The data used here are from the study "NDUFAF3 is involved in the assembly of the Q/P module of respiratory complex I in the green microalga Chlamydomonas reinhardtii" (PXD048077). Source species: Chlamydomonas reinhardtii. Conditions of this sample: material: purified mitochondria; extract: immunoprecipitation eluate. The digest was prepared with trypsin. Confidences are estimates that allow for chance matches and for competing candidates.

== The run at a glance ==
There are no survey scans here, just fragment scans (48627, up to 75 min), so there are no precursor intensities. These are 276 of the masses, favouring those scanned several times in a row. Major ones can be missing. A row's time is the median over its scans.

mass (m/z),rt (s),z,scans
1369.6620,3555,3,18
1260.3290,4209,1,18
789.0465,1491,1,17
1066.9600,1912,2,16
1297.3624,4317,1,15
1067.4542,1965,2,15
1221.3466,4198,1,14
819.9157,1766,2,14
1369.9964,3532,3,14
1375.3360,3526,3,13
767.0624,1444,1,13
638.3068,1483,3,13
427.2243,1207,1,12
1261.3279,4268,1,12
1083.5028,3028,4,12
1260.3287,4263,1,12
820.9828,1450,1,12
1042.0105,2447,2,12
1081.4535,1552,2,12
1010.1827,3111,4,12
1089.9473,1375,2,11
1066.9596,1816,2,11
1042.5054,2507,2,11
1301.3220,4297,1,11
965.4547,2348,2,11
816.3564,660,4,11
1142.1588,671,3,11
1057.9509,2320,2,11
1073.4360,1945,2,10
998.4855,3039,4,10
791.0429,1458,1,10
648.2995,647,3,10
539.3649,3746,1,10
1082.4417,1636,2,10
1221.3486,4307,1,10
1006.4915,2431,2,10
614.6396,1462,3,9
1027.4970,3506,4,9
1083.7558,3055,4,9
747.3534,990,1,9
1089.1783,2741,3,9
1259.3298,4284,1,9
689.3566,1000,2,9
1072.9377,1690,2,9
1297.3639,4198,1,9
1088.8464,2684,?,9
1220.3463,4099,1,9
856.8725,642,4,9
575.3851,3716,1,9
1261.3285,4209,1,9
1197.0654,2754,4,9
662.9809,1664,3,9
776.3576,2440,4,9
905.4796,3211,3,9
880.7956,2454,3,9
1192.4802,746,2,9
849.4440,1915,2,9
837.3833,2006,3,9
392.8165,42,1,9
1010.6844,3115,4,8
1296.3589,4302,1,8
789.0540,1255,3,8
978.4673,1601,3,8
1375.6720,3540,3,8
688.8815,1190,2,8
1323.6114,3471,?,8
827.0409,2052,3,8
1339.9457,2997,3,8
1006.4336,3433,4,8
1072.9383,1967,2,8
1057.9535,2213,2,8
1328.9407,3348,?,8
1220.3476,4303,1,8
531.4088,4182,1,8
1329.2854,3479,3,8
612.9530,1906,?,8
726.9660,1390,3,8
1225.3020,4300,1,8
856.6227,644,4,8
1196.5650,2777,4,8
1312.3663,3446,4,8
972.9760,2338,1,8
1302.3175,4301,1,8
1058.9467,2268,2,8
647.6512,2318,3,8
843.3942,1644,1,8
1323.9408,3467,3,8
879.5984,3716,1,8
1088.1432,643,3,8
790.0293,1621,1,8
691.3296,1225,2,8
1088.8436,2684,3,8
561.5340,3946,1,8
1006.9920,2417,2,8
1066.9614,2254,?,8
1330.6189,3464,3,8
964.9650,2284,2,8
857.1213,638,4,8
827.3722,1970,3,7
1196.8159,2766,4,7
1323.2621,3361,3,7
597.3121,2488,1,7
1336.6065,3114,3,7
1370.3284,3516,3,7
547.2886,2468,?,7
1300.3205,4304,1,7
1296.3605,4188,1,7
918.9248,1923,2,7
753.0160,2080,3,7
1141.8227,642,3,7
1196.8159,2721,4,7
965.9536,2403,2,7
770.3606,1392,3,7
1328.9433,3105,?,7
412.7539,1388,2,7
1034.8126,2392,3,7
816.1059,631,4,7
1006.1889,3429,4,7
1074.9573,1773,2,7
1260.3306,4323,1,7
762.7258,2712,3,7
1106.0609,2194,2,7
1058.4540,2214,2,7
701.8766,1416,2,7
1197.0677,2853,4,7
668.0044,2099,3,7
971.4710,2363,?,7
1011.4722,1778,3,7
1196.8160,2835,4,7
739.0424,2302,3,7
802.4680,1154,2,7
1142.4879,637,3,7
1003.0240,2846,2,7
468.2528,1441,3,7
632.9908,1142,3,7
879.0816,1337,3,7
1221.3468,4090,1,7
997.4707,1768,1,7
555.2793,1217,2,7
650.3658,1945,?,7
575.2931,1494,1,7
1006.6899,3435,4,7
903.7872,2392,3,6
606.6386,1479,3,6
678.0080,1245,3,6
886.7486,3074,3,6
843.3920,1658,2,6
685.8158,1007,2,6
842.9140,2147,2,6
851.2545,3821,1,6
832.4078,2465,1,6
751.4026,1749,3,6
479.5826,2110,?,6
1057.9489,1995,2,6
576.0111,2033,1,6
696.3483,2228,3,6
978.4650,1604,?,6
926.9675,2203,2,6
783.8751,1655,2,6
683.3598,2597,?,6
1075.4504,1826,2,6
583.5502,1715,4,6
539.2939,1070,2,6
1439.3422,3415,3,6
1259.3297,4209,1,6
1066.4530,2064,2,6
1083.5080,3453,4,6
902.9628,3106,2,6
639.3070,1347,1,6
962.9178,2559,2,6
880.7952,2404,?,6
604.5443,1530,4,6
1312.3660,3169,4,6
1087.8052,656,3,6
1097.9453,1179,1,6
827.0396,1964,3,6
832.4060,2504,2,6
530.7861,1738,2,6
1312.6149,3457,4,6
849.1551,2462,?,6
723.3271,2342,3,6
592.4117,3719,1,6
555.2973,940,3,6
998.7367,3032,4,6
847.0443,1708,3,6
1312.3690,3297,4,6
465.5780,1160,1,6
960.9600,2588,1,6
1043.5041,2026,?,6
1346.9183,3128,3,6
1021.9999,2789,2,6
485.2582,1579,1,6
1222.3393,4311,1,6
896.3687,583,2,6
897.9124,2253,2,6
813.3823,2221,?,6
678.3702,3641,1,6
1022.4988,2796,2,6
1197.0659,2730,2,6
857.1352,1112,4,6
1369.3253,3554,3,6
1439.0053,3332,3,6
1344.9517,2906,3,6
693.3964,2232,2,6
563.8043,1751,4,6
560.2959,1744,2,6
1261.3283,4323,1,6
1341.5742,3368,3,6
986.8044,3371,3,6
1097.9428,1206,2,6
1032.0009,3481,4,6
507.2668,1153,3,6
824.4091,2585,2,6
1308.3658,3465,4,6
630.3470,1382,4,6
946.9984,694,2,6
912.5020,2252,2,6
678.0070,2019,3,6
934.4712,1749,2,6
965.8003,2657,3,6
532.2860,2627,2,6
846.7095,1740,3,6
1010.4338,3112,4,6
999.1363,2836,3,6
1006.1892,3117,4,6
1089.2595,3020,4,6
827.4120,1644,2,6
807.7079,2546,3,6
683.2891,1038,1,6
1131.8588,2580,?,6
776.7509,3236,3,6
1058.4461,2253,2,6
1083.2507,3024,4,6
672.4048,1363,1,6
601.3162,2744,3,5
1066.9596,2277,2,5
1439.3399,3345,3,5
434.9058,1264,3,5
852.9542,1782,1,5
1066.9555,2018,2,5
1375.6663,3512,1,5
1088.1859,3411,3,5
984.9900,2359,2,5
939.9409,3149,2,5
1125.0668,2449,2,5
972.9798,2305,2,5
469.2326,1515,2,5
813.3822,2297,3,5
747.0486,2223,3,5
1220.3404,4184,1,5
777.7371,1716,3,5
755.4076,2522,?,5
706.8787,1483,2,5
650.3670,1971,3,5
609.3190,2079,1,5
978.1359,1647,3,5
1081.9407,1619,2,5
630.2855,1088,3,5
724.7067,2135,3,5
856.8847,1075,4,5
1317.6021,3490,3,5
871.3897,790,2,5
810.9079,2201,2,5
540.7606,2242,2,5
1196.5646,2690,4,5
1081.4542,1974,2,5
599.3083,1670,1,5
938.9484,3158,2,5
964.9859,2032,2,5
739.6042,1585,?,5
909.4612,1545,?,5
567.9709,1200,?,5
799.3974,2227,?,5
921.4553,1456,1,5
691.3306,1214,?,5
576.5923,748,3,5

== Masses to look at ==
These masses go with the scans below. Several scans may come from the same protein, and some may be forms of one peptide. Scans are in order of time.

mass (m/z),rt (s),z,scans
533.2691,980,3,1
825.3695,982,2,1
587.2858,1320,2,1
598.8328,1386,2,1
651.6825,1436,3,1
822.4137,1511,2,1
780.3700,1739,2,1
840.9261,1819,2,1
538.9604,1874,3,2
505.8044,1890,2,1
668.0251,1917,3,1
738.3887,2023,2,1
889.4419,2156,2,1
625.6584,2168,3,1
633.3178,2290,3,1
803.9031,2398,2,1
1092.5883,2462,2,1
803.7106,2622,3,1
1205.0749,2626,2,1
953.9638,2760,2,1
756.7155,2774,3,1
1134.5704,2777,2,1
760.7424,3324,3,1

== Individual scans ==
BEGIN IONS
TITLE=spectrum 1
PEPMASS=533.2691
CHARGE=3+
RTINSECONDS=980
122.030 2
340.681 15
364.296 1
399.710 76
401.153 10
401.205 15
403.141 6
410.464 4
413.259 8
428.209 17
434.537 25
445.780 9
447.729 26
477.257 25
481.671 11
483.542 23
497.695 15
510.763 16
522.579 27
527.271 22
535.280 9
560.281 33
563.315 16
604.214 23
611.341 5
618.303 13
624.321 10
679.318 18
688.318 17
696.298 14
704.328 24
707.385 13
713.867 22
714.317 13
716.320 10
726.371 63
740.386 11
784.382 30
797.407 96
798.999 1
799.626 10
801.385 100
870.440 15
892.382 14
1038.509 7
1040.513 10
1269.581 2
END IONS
Best match: GGGGRPPFAPSGPGSGSR
Estimated confidence: very likely, 90%
Close rivals: none
From: Uncharacterized protein (CHLRE_06g254600v5, A0A2K3DM91)
Annotation: 428.209 (y10-NH3++); 447.729 (b10++); 510.763 (b12-H2O++); 527.271 (precursor-H2O+++); 560.281 (y6); 704.328 (y8); 713.867 (y15++); 726.371 (b8); 797.407 (b9); 801.385 (y9); 1038.509 (b12)

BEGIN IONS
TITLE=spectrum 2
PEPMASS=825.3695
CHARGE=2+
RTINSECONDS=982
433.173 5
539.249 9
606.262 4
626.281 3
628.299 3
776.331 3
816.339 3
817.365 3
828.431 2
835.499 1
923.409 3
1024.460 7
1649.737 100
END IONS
Best match: [+42.0106]-TTC[+57.0215]SRQFTSSSSMK
Estimated confidence: very likely, 90%
Close rivals: none
Annotation: 539.249 (y5); 626.281 (y6); 776.331 (b6); 923.409 (b7); 1024.460 (b8)

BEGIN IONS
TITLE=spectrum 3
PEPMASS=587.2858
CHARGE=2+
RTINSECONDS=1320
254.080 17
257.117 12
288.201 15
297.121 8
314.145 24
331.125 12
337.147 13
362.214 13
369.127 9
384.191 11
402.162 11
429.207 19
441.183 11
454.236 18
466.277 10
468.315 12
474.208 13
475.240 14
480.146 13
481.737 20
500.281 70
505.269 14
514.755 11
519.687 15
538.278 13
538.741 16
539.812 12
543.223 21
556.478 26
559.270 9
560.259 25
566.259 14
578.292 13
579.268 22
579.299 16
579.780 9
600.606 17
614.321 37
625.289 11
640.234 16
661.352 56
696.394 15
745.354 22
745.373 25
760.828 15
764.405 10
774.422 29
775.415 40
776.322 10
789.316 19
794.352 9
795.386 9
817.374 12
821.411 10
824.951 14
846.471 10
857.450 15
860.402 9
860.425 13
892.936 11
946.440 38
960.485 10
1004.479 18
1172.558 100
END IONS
Best match: GLGSNMNPDIR
Estimated confidence: near certain, 99%
Close rivals: none
From: Cytoplasmic dynein 2 heavy chain 1 (DHC1B, Q9SMH5)
Annotation: 288.201 (y2); 429.207 (b5); 500.281 (y4); 543.223 (b6-NH3); 560.259 (b6); 578.292 (precursor-H2O++); 614.321 (y5); 745.373 (y6); 946.440 (y8)

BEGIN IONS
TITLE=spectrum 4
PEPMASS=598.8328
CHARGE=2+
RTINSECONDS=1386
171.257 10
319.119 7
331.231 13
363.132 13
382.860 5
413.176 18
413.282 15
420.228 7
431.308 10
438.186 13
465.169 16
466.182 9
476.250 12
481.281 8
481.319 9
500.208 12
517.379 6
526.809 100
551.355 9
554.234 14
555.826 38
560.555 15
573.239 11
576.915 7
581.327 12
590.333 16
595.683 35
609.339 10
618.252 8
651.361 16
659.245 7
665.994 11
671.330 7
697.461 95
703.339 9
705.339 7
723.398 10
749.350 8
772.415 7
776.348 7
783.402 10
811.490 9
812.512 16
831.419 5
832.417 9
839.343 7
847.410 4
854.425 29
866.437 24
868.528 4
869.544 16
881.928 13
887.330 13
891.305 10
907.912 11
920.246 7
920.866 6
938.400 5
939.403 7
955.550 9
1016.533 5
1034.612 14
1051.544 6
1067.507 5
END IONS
Best match: SGPSGNPAVVLAK
Estimated confidence: near certain, 99%
Close rivals: none
From: Cytoplasmic dynein 2 heavy chain 1 (DHC1B, Q9SMH5)
Annotation: 331.231 (y3); 413.282 (y4-NH3); 500.208 (b6); 526.809 (y11++); 551.355 (int(PAVVLA)); 590.333 (precursor-NH3++); 697.461 (y7); 749.350 (b9-H2O); 811.490 (y8); 866.437 (b10); 868.528 (y9); 955.550 (y10); 1034.612 (y11-H2O)

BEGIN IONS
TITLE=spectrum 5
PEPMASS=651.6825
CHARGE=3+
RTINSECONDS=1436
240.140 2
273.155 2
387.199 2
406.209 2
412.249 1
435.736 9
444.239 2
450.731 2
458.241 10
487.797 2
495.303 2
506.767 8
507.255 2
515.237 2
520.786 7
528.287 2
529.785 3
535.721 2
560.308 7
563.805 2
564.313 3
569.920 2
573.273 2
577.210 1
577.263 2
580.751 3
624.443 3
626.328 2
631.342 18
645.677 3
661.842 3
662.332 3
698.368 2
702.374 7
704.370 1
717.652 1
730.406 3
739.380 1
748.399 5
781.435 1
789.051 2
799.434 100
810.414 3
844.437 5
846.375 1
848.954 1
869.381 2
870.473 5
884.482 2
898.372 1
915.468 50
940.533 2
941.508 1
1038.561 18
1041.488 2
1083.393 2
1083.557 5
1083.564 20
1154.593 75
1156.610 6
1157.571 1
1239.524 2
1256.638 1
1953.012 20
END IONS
Best match: DAAYRGPLAPAAPAATPAGSK
Estimated confidence: very likely, 90%
Close rivals: none
From: Uncharacterized protein (CHLRE_06g254600v5, A0A2K3DM91)
Annotation: 273.155 (y3-H2O); 435.736 (y10++); 458.241 (b9++); 506.767 (b10++); 560.308 (y6); 577.263 (b5); 626.328 (b13++); 631.342 (y7); 645.677 (precursor-H2O+++); 661.842 (b14++); 702.374 (y8); 739.380 (b16-NH3++); 781.435 (y9-H2O); 799.434 (y9); 844.437 (b8); 870.473 (y10); 915.468 (b9); 941.508 (y11); 1038.561 (y12); 1083.557 (b11); 1154.593 (b12); 1953.012 (precursor)

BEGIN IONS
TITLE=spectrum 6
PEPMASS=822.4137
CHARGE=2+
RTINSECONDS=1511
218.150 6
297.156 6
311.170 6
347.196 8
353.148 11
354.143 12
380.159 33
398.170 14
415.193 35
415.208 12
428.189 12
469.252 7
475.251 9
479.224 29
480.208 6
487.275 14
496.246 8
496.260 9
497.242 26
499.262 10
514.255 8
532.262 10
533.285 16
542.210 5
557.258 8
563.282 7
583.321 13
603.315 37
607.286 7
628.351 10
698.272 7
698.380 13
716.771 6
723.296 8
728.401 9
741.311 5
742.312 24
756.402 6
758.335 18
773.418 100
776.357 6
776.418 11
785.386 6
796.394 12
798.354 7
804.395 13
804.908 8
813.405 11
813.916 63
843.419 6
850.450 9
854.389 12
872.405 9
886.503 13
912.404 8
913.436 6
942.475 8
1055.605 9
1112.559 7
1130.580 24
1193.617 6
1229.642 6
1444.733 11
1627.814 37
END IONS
Best match: QANTVEDIGLAGQEAK
Estimated confidence: near certain, 99%
Close rivals: none
From: Cytoplasmic dynein 2 heavy chain 1 (DHC1B, Q9SMH5)
Annotation: 218.150 (y2); 347.196 (y3); 398.170 (b4-NH3); 415.193 (b4); 475.251 (y4); 496.246 (b5-H2O); 497.242 (b5-NH3); 514.255 (b5); 532.262 (y5); 603.315 (y6); 698.380 (y7-H2O); 741.311 (b7-NH3); 756.402 (y8-NH3); 758.335 (b7); 773.418 (y8); 813.405 (precursor-H2O++); 813.916 (precursor-NH3++); 854.389 (b8-NH3); 886.503 (y9); 1112.559 (b11); 1130.580 (y11); 1229.642 (y12); 1444.733 (y14)

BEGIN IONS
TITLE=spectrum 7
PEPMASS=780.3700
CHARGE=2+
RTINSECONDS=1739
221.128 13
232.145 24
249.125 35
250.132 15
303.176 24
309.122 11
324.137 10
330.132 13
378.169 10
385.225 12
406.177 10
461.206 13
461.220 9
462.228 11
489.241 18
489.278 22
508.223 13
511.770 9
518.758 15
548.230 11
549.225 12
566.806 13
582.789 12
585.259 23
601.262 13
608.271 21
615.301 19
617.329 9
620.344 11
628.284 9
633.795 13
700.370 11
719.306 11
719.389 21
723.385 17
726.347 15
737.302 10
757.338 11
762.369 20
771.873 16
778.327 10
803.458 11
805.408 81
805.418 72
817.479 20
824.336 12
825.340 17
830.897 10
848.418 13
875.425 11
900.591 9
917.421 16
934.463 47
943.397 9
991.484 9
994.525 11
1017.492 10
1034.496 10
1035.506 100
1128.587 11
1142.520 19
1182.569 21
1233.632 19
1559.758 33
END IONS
Best match: EFTFTESTQSVAGR
Estimated confidence: near certain, 99%
Close rivals: none
From: Cytoplasmic dynein 2 heavy chain 1 (DHC1B, Q9SMH5)
Annotation: 232.145 (y2); 249.125 (a2); 303.176 (y3); 378.169 (b3); 385.225 (y4-NH3); 489.278 (y5); 582.789 (y11-H2O++); 608.271 (b5-H2O); 617.329 (y6); 633.795 (y12-NH3++); 700.370 (y7-H2O); 737.302 (b6-H2O); 805.418 (y8); 824.336 (b7-H2O); 917.421 (y9-NH3); 934.463 (y9); 943.397 (b8); 1017.492 (y10-H2O); 1035.506 (y10); 1182.569 (y11)

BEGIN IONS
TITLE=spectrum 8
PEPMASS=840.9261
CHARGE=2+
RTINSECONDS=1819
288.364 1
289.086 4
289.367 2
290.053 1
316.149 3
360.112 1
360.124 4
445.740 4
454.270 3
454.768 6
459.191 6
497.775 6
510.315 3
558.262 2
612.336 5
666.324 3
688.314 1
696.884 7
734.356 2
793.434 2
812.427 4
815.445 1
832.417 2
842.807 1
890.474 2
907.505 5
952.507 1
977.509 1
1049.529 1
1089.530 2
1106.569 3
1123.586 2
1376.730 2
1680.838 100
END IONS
Best match: [+42.0106]-MDAVVESPPGEPVRR
Estimated confidence: very likely, 90%
Close rivals: none
From: Uncharacterized protein (CHLRE_12g495950v5, A0A2K3D213)
Annotation: 289.086 (b2); 316.149 (int(VES)); 360.124 (b3); 459.191 (b4); 497.775 (y9++); 510.315 (y4-NH3); 558.262 (b5); 696.884 (y13++); 793.434 (y7-NH3); 832.417 (precursor-NH3++); 907.505 (y8); 977.509 (y9-NH3); 1106.569 (y10-NH3); 1123.586 (y10); 1680.838 (precursor)

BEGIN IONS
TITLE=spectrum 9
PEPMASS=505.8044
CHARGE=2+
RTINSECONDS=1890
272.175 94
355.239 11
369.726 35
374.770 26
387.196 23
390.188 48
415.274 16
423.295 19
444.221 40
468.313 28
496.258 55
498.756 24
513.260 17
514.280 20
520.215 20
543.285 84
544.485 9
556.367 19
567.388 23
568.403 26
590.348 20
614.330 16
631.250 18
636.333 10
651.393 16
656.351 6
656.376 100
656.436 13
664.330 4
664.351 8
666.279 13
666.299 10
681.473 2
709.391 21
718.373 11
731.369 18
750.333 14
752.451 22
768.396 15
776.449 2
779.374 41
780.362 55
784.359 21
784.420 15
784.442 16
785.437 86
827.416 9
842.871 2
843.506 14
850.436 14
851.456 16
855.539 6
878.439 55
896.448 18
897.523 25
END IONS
Best match: LLQLVGDPR
Estimated confidence: near certain, 99%
Close rivals: none
From: Uncharacterized protein (CHLRE_06g254600v5, A0A2K3DM91)
Annotation: 272.175 (y2); 355.239 (b3); 387.196 (y3); 444.221 (y4); 468.313 (b4); 543.285 (y5); 567.388 (b5); 656.376 (y6); 784.442 (y7); 897.523 (y8)

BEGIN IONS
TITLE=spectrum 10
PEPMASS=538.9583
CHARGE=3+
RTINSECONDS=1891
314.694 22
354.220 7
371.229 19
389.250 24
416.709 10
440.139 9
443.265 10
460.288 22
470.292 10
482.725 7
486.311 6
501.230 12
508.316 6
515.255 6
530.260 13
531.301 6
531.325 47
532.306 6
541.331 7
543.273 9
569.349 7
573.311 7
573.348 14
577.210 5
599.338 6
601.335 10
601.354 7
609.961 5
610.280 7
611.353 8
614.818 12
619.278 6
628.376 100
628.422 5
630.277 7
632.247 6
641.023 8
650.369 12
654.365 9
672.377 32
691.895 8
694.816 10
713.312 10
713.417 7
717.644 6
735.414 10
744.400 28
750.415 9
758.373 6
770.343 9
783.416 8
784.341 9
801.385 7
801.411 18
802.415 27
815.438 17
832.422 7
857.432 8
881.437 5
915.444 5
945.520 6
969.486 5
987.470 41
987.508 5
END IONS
Best match: KLEVMAEADPAALTR
Estimated confidence: near certain, 99%
Close rivals: none
From: Uncharacterized protein (CHLRE_06g254600v5, A0A2K3DM91)
Annotation: 314.694 (y6++); 371.229 (b3); 389.250 (y3); 443.265 (y4-NH3); 460.288 (y4); 470.292 (b4); 531.325 (y5); 601.335 (b5); 611.353 (y6-NH3); 628.376 (y6); 654.365 (b6-H2O); 672.377 (b6); 783.416 (b7-H2O); 801.411 (b7); 969.486 (b9-H2O); 987.470 (b9)

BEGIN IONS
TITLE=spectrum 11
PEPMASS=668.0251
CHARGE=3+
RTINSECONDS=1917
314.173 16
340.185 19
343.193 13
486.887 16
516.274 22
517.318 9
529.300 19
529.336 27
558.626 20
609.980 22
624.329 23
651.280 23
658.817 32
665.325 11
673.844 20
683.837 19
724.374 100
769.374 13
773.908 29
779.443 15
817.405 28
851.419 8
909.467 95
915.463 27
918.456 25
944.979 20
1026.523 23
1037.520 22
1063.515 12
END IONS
Best match: LAEAAVTVDTLSAEAEKQR
Estimated confidence: very likely, 90%
Close rivals: none
From: Cytoplasmic dynein 2 heavy chain 1 (DHC1B, Q9SMH5)
Annotation: 314.173 (b3); 516.274 (y9++); 665.325 (y12-NH3++); 673.844 (y12++); 724.374 (y13++); 773.908 (y14++); 909.467 (y17++); 918.456 (y8); 944.979 (y18++)

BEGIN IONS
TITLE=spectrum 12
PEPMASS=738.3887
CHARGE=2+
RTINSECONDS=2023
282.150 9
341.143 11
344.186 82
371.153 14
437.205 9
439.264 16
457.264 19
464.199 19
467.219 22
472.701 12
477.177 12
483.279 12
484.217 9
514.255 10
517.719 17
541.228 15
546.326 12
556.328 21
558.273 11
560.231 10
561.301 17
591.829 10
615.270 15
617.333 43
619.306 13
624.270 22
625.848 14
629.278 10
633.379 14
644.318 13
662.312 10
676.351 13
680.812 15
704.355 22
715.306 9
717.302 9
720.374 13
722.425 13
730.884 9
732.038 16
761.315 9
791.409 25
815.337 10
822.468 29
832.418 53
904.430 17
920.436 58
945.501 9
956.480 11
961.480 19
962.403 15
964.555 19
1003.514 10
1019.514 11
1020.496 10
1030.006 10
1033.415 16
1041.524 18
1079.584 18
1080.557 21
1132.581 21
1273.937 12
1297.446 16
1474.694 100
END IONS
Best match: LTELVESSPELMK
Estimated confidence: near certain, 99%
Close rivals: none
From: Cytoplasmic dynein 2 heavy chain 1 (DHC1B, Q9SMH5)
Annotation: 344.186 (b3); 457.264 (b4); 556.328 (b5); 617.333 (y5); 704.355 (y6); 791.409 (y7); 920.436 (y8); 956.480 (b9); 1019.514 (y9); 1132.581 (y10)

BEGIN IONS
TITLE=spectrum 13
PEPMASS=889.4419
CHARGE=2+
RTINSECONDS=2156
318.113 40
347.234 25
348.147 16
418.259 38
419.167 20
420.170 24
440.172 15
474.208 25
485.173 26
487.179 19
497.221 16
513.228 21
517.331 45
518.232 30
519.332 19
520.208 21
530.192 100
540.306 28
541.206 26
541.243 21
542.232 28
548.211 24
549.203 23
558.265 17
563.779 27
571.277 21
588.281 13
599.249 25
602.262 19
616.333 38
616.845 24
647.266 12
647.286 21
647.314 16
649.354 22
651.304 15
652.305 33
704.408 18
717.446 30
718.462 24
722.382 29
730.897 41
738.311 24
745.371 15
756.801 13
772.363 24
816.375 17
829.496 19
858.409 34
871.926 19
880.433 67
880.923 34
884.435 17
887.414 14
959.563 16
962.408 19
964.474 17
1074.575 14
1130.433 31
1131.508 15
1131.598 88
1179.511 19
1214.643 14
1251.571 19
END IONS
Best match: DAMTEVGDNQSLVASLK
Estimated confidence: near certain, 99%
Close rivals: none
From: Cytoplasmic dynein 2 heavy chain 1 (DHC1B, Q9SMH5)
Annotation: 318.113 (b3); 347.234 (y3); 418.259 (y4); 419.167 (b4); 517.331 (y5); 520.208 (a5); 530.192 (b5-H2O); 548.211 (b5); 647.266 (b6); 717.446 (y7); 722.382 (y14-NH3++); 730.897 (y14++); 880.433 (precursor-H2O++); 880.923 (precursor-NH3++); 959.563 (y9); 1074.575 (y10); 1130.433 (b11-H2O); 1131.598 (y11)

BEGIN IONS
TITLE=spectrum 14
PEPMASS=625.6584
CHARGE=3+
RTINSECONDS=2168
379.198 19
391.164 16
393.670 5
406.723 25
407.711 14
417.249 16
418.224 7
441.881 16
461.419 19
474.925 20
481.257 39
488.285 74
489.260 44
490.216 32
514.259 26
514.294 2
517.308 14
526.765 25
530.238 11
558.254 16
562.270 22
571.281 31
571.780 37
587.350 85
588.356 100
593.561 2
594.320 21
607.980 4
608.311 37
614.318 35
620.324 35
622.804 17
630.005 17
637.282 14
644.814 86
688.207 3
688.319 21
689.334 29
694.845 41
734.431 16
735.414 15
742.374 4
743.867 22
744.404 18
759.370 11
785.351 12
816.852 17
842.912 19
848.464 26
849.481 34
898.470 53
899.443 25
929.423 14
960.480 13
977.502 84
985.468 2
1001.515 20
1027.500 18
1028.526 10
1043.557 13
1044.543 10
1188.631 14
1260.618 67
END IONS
Best match: GTTDKGGAPIENFVALER
Estimated confidence: very likely, 90%
Close rivals: none
From: Cytoplasmic dynein 2 heavy chain 1 (DHC1B, Q9SMH5)
Annotation: 391.164 (int(ENF)); 417.249 (y3); 488.285 (y4); 489.260 (y8++); 514.259 (b11++); 562.270 (b12-H2O++); 571.281 (b12++); 571.780 (b12++ isotope); 587.350 (y5); 594.320 (y10++); 644.814 (b13++); 688.319 (b8); 734.431 (y6); 848.464 (y7); 898.470 (b10); 960.480 (y8-NH3); 977.502 (y8); 1027.500 (b11)

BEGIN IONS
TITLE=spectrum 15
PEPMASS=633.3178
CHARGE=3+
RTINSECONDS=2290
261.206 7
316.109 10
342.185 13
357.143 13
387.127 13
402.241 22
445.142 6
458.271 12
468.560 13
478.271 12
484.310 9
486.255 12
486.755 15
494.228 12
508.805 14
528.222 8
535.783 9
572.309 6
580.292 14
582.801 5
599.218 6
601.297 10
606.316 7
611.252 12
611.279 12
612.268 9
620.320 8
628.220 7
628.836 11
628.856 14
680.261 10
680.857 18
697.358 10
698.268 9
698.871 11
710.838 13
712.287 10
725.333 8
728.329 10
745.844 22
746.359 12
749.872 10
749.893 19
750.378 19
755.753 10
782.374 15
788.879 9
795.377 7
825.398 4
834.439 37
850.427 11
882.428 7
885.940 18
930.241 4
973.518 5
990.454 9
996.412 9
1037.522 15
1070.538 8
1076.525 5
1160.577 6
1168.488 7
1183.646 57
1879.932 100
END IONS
Best match: QAEADEALVHIQDSMLK
Estimated confidence: very likely, 90%
Close rivals: none
From: Cytoplasmic dynein 2 heavy chain 1 (DHC1B, Q9SMH5)
Annotation: 478.271 (y4); 486.255 (y8++); 486.755 (y8++ isotope); 535.783 (y9++); 580.292 (b11-H2O++); 698.268 (b7-NH3); 710.838 (b13++); 745.844 (b14-NH3++); 749.872 (y13++); 834.439 (y7); 1160.577 (b11-NH3); 1183.646 (y10)

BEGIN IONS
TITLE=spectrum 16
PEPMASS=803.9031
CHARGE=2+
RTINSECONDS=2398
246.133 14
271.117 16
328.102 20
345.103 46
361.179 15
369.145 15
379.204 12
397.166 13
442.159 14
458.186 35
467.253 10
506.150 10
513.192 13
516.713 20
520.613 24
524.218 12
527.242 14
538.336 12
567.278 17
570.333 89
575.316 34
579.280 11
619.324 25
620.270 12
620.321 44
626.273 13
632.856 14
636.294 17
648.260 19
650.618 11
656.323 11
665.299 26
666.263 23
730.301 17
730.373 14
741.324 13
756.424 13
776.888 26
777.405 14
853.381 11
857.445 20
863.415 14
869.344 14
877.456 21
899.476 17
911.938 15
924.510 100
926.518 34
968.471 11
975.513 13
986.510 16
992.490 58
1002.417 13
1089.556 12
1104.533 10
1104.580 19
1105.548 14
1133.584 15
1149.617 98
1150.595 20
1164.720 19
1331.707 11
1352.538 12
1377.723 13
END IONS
Best match: DNDLPGAPAWPANLR
Estimated confidence: very likely, 90%
Close rivals: none
From: Uncharacterized protein (CHLRE_06g254600v5, A0A2K3DM91)
Annotation: 345.103 (b3); 458.186 (b4); 570.333 (y5); 575.316 (y11++); 665.299 (b7-H2O); 666.263 (b7-NH3); 756.424 (y6); 924.510 (y8); 1149.617 (y11); 1377.723 (y13)

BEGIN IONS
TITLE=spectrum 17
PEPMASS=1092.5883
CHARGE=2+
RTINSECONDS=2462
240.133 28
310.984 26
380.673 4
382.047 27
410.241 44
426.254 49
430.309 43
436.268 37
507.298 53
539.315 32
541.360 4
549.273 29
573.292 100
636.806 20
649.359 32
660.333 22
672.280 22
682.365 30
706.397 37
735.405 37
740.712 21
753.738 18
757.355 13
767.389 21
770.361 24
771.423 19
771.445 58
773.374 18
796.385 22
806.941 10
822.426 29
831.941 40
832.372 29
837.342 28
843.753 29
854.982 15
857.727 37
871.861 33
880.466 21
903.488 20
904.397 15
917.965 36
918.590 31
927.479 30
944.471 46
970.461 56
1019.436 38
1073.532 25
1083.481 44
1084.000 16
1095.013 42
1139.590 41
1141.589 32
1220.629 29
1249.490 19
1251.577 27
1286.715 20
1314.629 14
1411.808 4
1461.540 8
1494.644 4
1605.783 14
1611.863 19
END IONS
Best match: AAPAPVAAPVAEPVAVEAPAVASE
Estimated confidence: very likely, 90%
Close rivals: none
From: Uncharacterized protein (CHLRE_13g570851v5, A0A2K3CZN2)
Annotation: 240.133 (b3); 507.298 (b6); 573.292 (y6); 649.359 (b8); 773.374 (y8); 1139.590 (y12); 1411.808 (b16); 1611.863 (b18)

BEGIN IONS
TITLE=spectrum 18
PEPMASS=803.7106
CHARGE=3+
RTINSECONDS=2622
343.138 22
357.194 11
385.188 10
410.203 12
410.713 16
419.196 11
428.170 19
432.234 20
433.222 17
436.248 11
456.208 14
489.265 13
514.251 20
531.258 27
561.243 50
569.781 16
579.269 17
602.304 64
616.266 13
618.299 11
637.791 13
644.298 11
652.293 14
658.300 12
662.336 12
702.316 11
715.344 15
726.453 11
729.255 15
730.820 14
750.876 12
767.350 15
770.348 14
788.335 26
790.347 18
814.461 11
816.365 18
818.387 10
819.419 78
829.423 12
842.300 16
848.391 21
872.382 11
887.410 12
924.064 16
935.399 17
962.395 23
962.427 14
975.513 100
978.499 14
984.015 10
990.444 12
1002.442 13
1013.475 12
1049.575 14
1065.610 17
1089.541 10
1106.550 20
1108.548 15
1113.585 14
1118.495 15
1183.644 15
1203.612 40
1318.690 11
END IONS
Best match: VGDFPGAASC[+57.0215]MLPMGVTSENVAAK
Estimated confidence: very likely, 90%
Close rivals: none
From: acetyl-CoA C-acyltransferase (CHLRE_17g723650v5, A8J6J6)
Annotation: 385.188 (int(PMGV)); 419.196 (b4); 602.304 (y12++); 644.298 (b7); 715.344 (b8); 819.419 (y8); 962.395 (b10); 975.513 (y10); 1089.541 (y11-NH3); 1106.550 (y11); 1118.495 (y22-NH3++); 1203.612 (y12)

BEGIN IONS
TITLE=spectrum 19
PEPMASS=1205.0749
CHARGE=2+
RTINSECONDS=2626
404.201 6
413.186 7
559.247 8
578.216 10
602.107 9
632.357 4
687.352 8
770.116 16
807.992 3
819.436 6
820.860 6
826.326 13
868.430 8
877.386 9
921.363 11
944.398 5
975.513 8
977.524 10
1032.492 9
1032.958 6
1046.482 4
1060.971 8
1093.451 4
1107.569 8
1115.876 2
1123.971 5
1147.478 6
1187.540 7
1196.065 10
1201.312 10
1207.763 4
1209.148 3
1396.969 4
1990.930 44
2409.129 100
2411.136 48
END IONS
Best match: VGDFPGAASC[+57.0215]MLPMGVTSENVAAK
Estimated confidence: toss-up, 60%
Close rivals: other (toss-up, 40%)
From: acetyl-CoA C-acyltransferase (CHLRE_17g723650v5, A8J6J6), if the peptide is right
Annotation: 819.436 (y8); 944.398 (b10-H2O); 975.513 (y10); 1093.451 (b11); 1196.065 (precursor-H2O++); 1990.930 (y20); 2409.129 (precursor)

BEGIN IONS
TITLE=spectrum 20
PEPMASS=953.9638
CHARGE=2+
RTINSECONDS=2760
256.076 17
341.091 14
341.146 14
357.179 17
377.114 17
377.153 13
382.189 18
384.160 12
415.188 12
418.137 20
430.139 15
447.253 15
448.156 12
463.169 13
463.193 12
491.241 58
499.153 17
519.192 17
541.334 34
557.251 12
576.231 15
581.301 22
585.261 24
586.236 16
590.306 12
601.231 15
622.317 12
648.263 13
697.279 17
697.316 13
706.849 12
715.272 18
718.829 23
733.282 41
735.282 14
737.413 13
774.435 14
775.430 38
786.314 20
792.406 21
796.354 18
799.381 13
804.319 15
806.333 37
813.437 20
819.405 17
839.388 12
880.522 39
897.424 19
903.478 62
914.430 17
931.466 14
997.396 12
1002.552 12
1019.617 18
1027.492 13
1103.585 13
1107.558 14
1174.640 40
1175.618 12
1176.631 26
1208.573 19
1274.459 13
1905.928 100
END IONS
Best match: ESC[+57.0215]AADVATVEALVGC[+57.0215]VR
Estimated confidence: very likely, 90%
Close rivals: none
From: ABC1 atypical kinase-like domain-containing protein (CHLRE_10g428150v5, A0A2K3D9M6)
Annotation: 357.179 (int(AADV)); 377.114 (b3); 430.139 (b4-H2O); 448.156 (b4); 491.241 (y4); 519.192 (b5); 590.306 (y5); 715.272 (b7-H2O); 733.282 (b7); 774.435 (y7); 786.314 (b8-H2O); 804.319 (b8); 903.478 (y8); 1002.552 (y9); 1103.585 (y10); 1174.640 (y11)

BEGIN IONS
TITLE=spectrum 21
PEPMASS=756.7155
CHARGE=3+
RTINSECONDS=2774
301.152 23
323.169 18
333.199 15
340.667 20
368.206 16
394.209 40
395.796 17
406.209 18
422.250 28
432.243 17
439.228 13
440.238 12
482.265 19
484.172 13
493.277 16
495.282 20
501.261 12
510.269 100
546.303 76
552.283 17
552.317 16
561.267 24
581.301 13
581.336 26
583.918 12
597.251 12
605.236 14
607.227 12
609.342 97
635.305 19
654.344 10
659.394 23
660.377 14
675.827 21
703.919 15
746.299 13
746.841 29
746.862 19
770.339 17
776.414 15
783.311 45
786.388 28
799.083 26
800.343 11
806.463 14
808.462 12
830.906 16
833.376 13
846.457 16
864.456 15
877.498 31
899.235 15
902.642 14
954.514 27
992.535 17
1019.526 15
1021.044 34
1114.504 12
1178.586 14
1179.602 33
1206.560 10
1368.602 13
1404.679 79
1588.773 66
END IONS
Best match: AGPAAAAVAPSPEGEDAFLAAAWK
Estimated confidence: very likely, 90%
Close rivals: none
From: Uncharacterized protein (CHLRE_17g722250v5, A0A2K3CQE7)
Annotation: 439.228 (b6); 510.269 (b7); 546.303 (y5); 552.283 (y10-H2O++); 597.251 (int(PSPEGE)); 609.342 (b8); 659.394 (y6); 786.388 (y15-NH3++); 806.463 (y7); 846.457 (b11-H2O); 864.456 (b11); 877.498 (y8); 992.535 (y9); 1178.586 (y11); 1404.679 (y13); 1588.773 (y15)

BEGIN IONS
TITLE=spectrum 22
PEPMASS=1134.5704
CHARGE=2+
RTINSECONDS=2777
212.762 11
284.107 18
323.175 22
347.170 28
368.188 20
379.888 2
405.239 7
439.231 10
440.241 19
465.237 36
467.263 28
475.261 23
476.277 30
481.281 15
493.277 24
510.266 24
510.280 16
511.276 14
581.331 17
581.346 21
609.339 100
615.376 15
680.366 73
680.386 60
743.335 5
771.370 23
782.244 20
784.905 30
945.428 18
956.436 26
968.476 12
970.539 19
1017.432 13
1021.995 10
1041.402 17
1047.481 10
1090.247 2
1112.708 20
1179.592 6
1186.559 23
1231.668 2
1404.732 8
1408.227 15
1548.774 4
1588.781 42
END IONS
Same neutral mass as scan 21, at another charge and at about the same time. The peaks in common include that scan's b6, b7, b8 and y15.
Best match: AGPAAAAVAPSPEGEDAFLAAAWK
Estimated confidence: very likely, 90%
Close rivals: none
From: Uncharacterized protein (CHLRE_17g722250v5, A0A2K3CQE7)
Annotation: 368.188 (b5); 439.231 (b6); 475.261 (y4); 510.266 (b7); 609.339 (b8); 680.366 (b9); 1021.995 (y21++); 1588.781 (y15)

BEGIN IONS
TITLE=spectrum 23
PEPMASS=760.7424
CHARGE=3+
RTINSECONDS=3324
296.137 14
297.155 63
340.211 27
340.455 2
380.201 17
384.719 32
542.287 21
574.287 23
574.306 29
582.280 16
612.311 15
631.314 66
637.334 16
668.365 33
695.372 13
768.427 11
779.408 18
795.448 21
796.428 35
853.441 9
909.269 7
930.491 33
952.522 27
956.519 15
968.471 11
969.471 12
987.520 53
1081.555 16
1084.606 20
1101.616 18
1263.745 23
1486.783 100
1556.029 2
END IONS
Best match: TGVEPQAIGDIVIGSVLGPSSQR
Estimated confidence: very likely, 90%
Close rivals: none
From: acetyl-CoA C-acyltransferase (CHLRE_17g723650v5, A8J6J6)
Annotation: 297.155 (int(PQA)); 542.287 (y11-NH3++); 574.287 (y5); 612.311 (b6); 631.314 (y6); 768.427 (a8); 779.408 (b8-NH3); 796.428 (b8); 853.441 (b9); 930.491 (y9); 968.471 (b10); 969.471 (b10 isotope); 987.520 (y10); 1081.555 (b11)

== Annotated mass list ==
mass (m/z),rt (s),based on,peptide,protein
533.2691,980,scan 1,GGGGRPPFAPSGPGSGSR,Uncharacterized protein (A0A2K3DM91)
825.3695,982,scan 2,[+42.0106]-TTC[+57.0215]SRQFTSSSSMK,-
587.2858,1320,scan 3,GLGSNMNPDIR,DHC1B
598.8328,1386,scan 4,SGPSGNPAVVLAK,DHC1B
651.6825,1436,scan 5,DAAYRGPLAPAAPAATPAGSK,Uncharacterized protein (A0A2K3DM91)
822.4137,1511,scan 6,QANTVEDIGLAGQEAK,DHC1B
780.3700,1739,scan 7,EFTFTESTQSVAGR,DHC1B
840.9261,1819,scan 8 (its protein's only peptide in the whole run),[+42.0106]-MDAVVESPPGEPVRR,Uncharacterized protein (A0A2K3D213) (rests on one peptide)
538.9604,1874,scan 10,KLEVMAEADPAALTR,Uncharacterized protein (A0A2K3DM91)
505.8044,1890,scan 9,LLQLVGDPR,Uncharacterized protein (A0A2K3DM91)
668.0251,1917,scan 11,LAEAAVTVDTLSAEAEKQR,DHC1B
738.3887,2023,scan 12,LTELVESSPELMK,DHC1B
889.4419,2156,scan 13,DAMTEVGDNQSLVASLK,DHC1B
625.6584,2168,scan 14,GTTDKGGAPIENFVALER,DHC1B
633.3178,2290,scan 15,QAEADEALVHIQDSMLK,DHC1B
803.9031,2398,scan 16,DNDLPGAPAWPANLR,Uncharacterized protein (A0A2K3DM91)
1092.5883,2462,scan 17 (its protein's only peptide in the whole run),AAPAPVAAPVAEPVAVEAPAVASE,Uncharacterized protein (A0A2K3CZN2) (rests on one peptide)
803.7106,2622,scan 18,VGDFPGAASC[+57.0215]MLPMGVTSENVAAK,acetyl-CoA C-acyltransferase (A8J6J6)
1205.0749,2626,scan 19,VGDFPGAASC[+57.0215]MLPMGVTSENVAAK (uncertain),"acetyl-CoA C-acyltransferase (A8J6J6), if the peptide is right"
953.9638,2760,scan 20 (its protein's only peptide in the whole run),ESC[+57.0215]AADVATVEALVGC[+57.0215]VR,ABC1 atypical kinase-like domain-containing protein (A0A2K3D9M6) (rests on one peptide)
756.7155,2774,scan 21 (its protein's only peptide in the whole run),AGPAAAAVAPSPEGEDAFLAAAWK,Uncharacterized protein (A0A2K3CQE7) (rests on one peptide)
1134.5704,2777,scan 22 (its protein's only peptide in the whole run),AGPAAAAVAPSPEGEDAFLAAAWK,Uncharacterized protein (A0A2K3CQE7) (rests on one peptide)
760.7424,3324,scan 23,TGVEPQAIGDIVIGSVLGPSSQR,acetyl-CoA C-acyltransferase (A8J6J6)

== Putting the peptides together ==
- Scans 1, 5, 9, 10 and 16: 5 peptides of Uncharacterized protein (CHLRE_06g254600v5, A0A2K3DM91). These scans cover residues 187-204, 225-233, 606-626, 760-774 and 919-933 of its 999 residues.
- Scans 3, 4, 6, 7, 11, 12, 13, 14 and 15: 9 peptides of Cytoplasmic dynein 2 heavy chain 1 (DHC1B, Q9SMH5). These scans cover residues 1014-1029, 1126-1138, 1335-1348, 1360-1376, 2252-2262, 2851-2863, 2920-2938, 2945-2961 and 4079-4096 of its 4334 residues.
- Scans 18 and 23: 2 peptides of acetyl-CoA C-acyltransferase (CHLRE_17g723650v5, A8J6J6). These scans cover residues 87-109 and 180-203 of its 461 residues. Scan 19 may belong here too.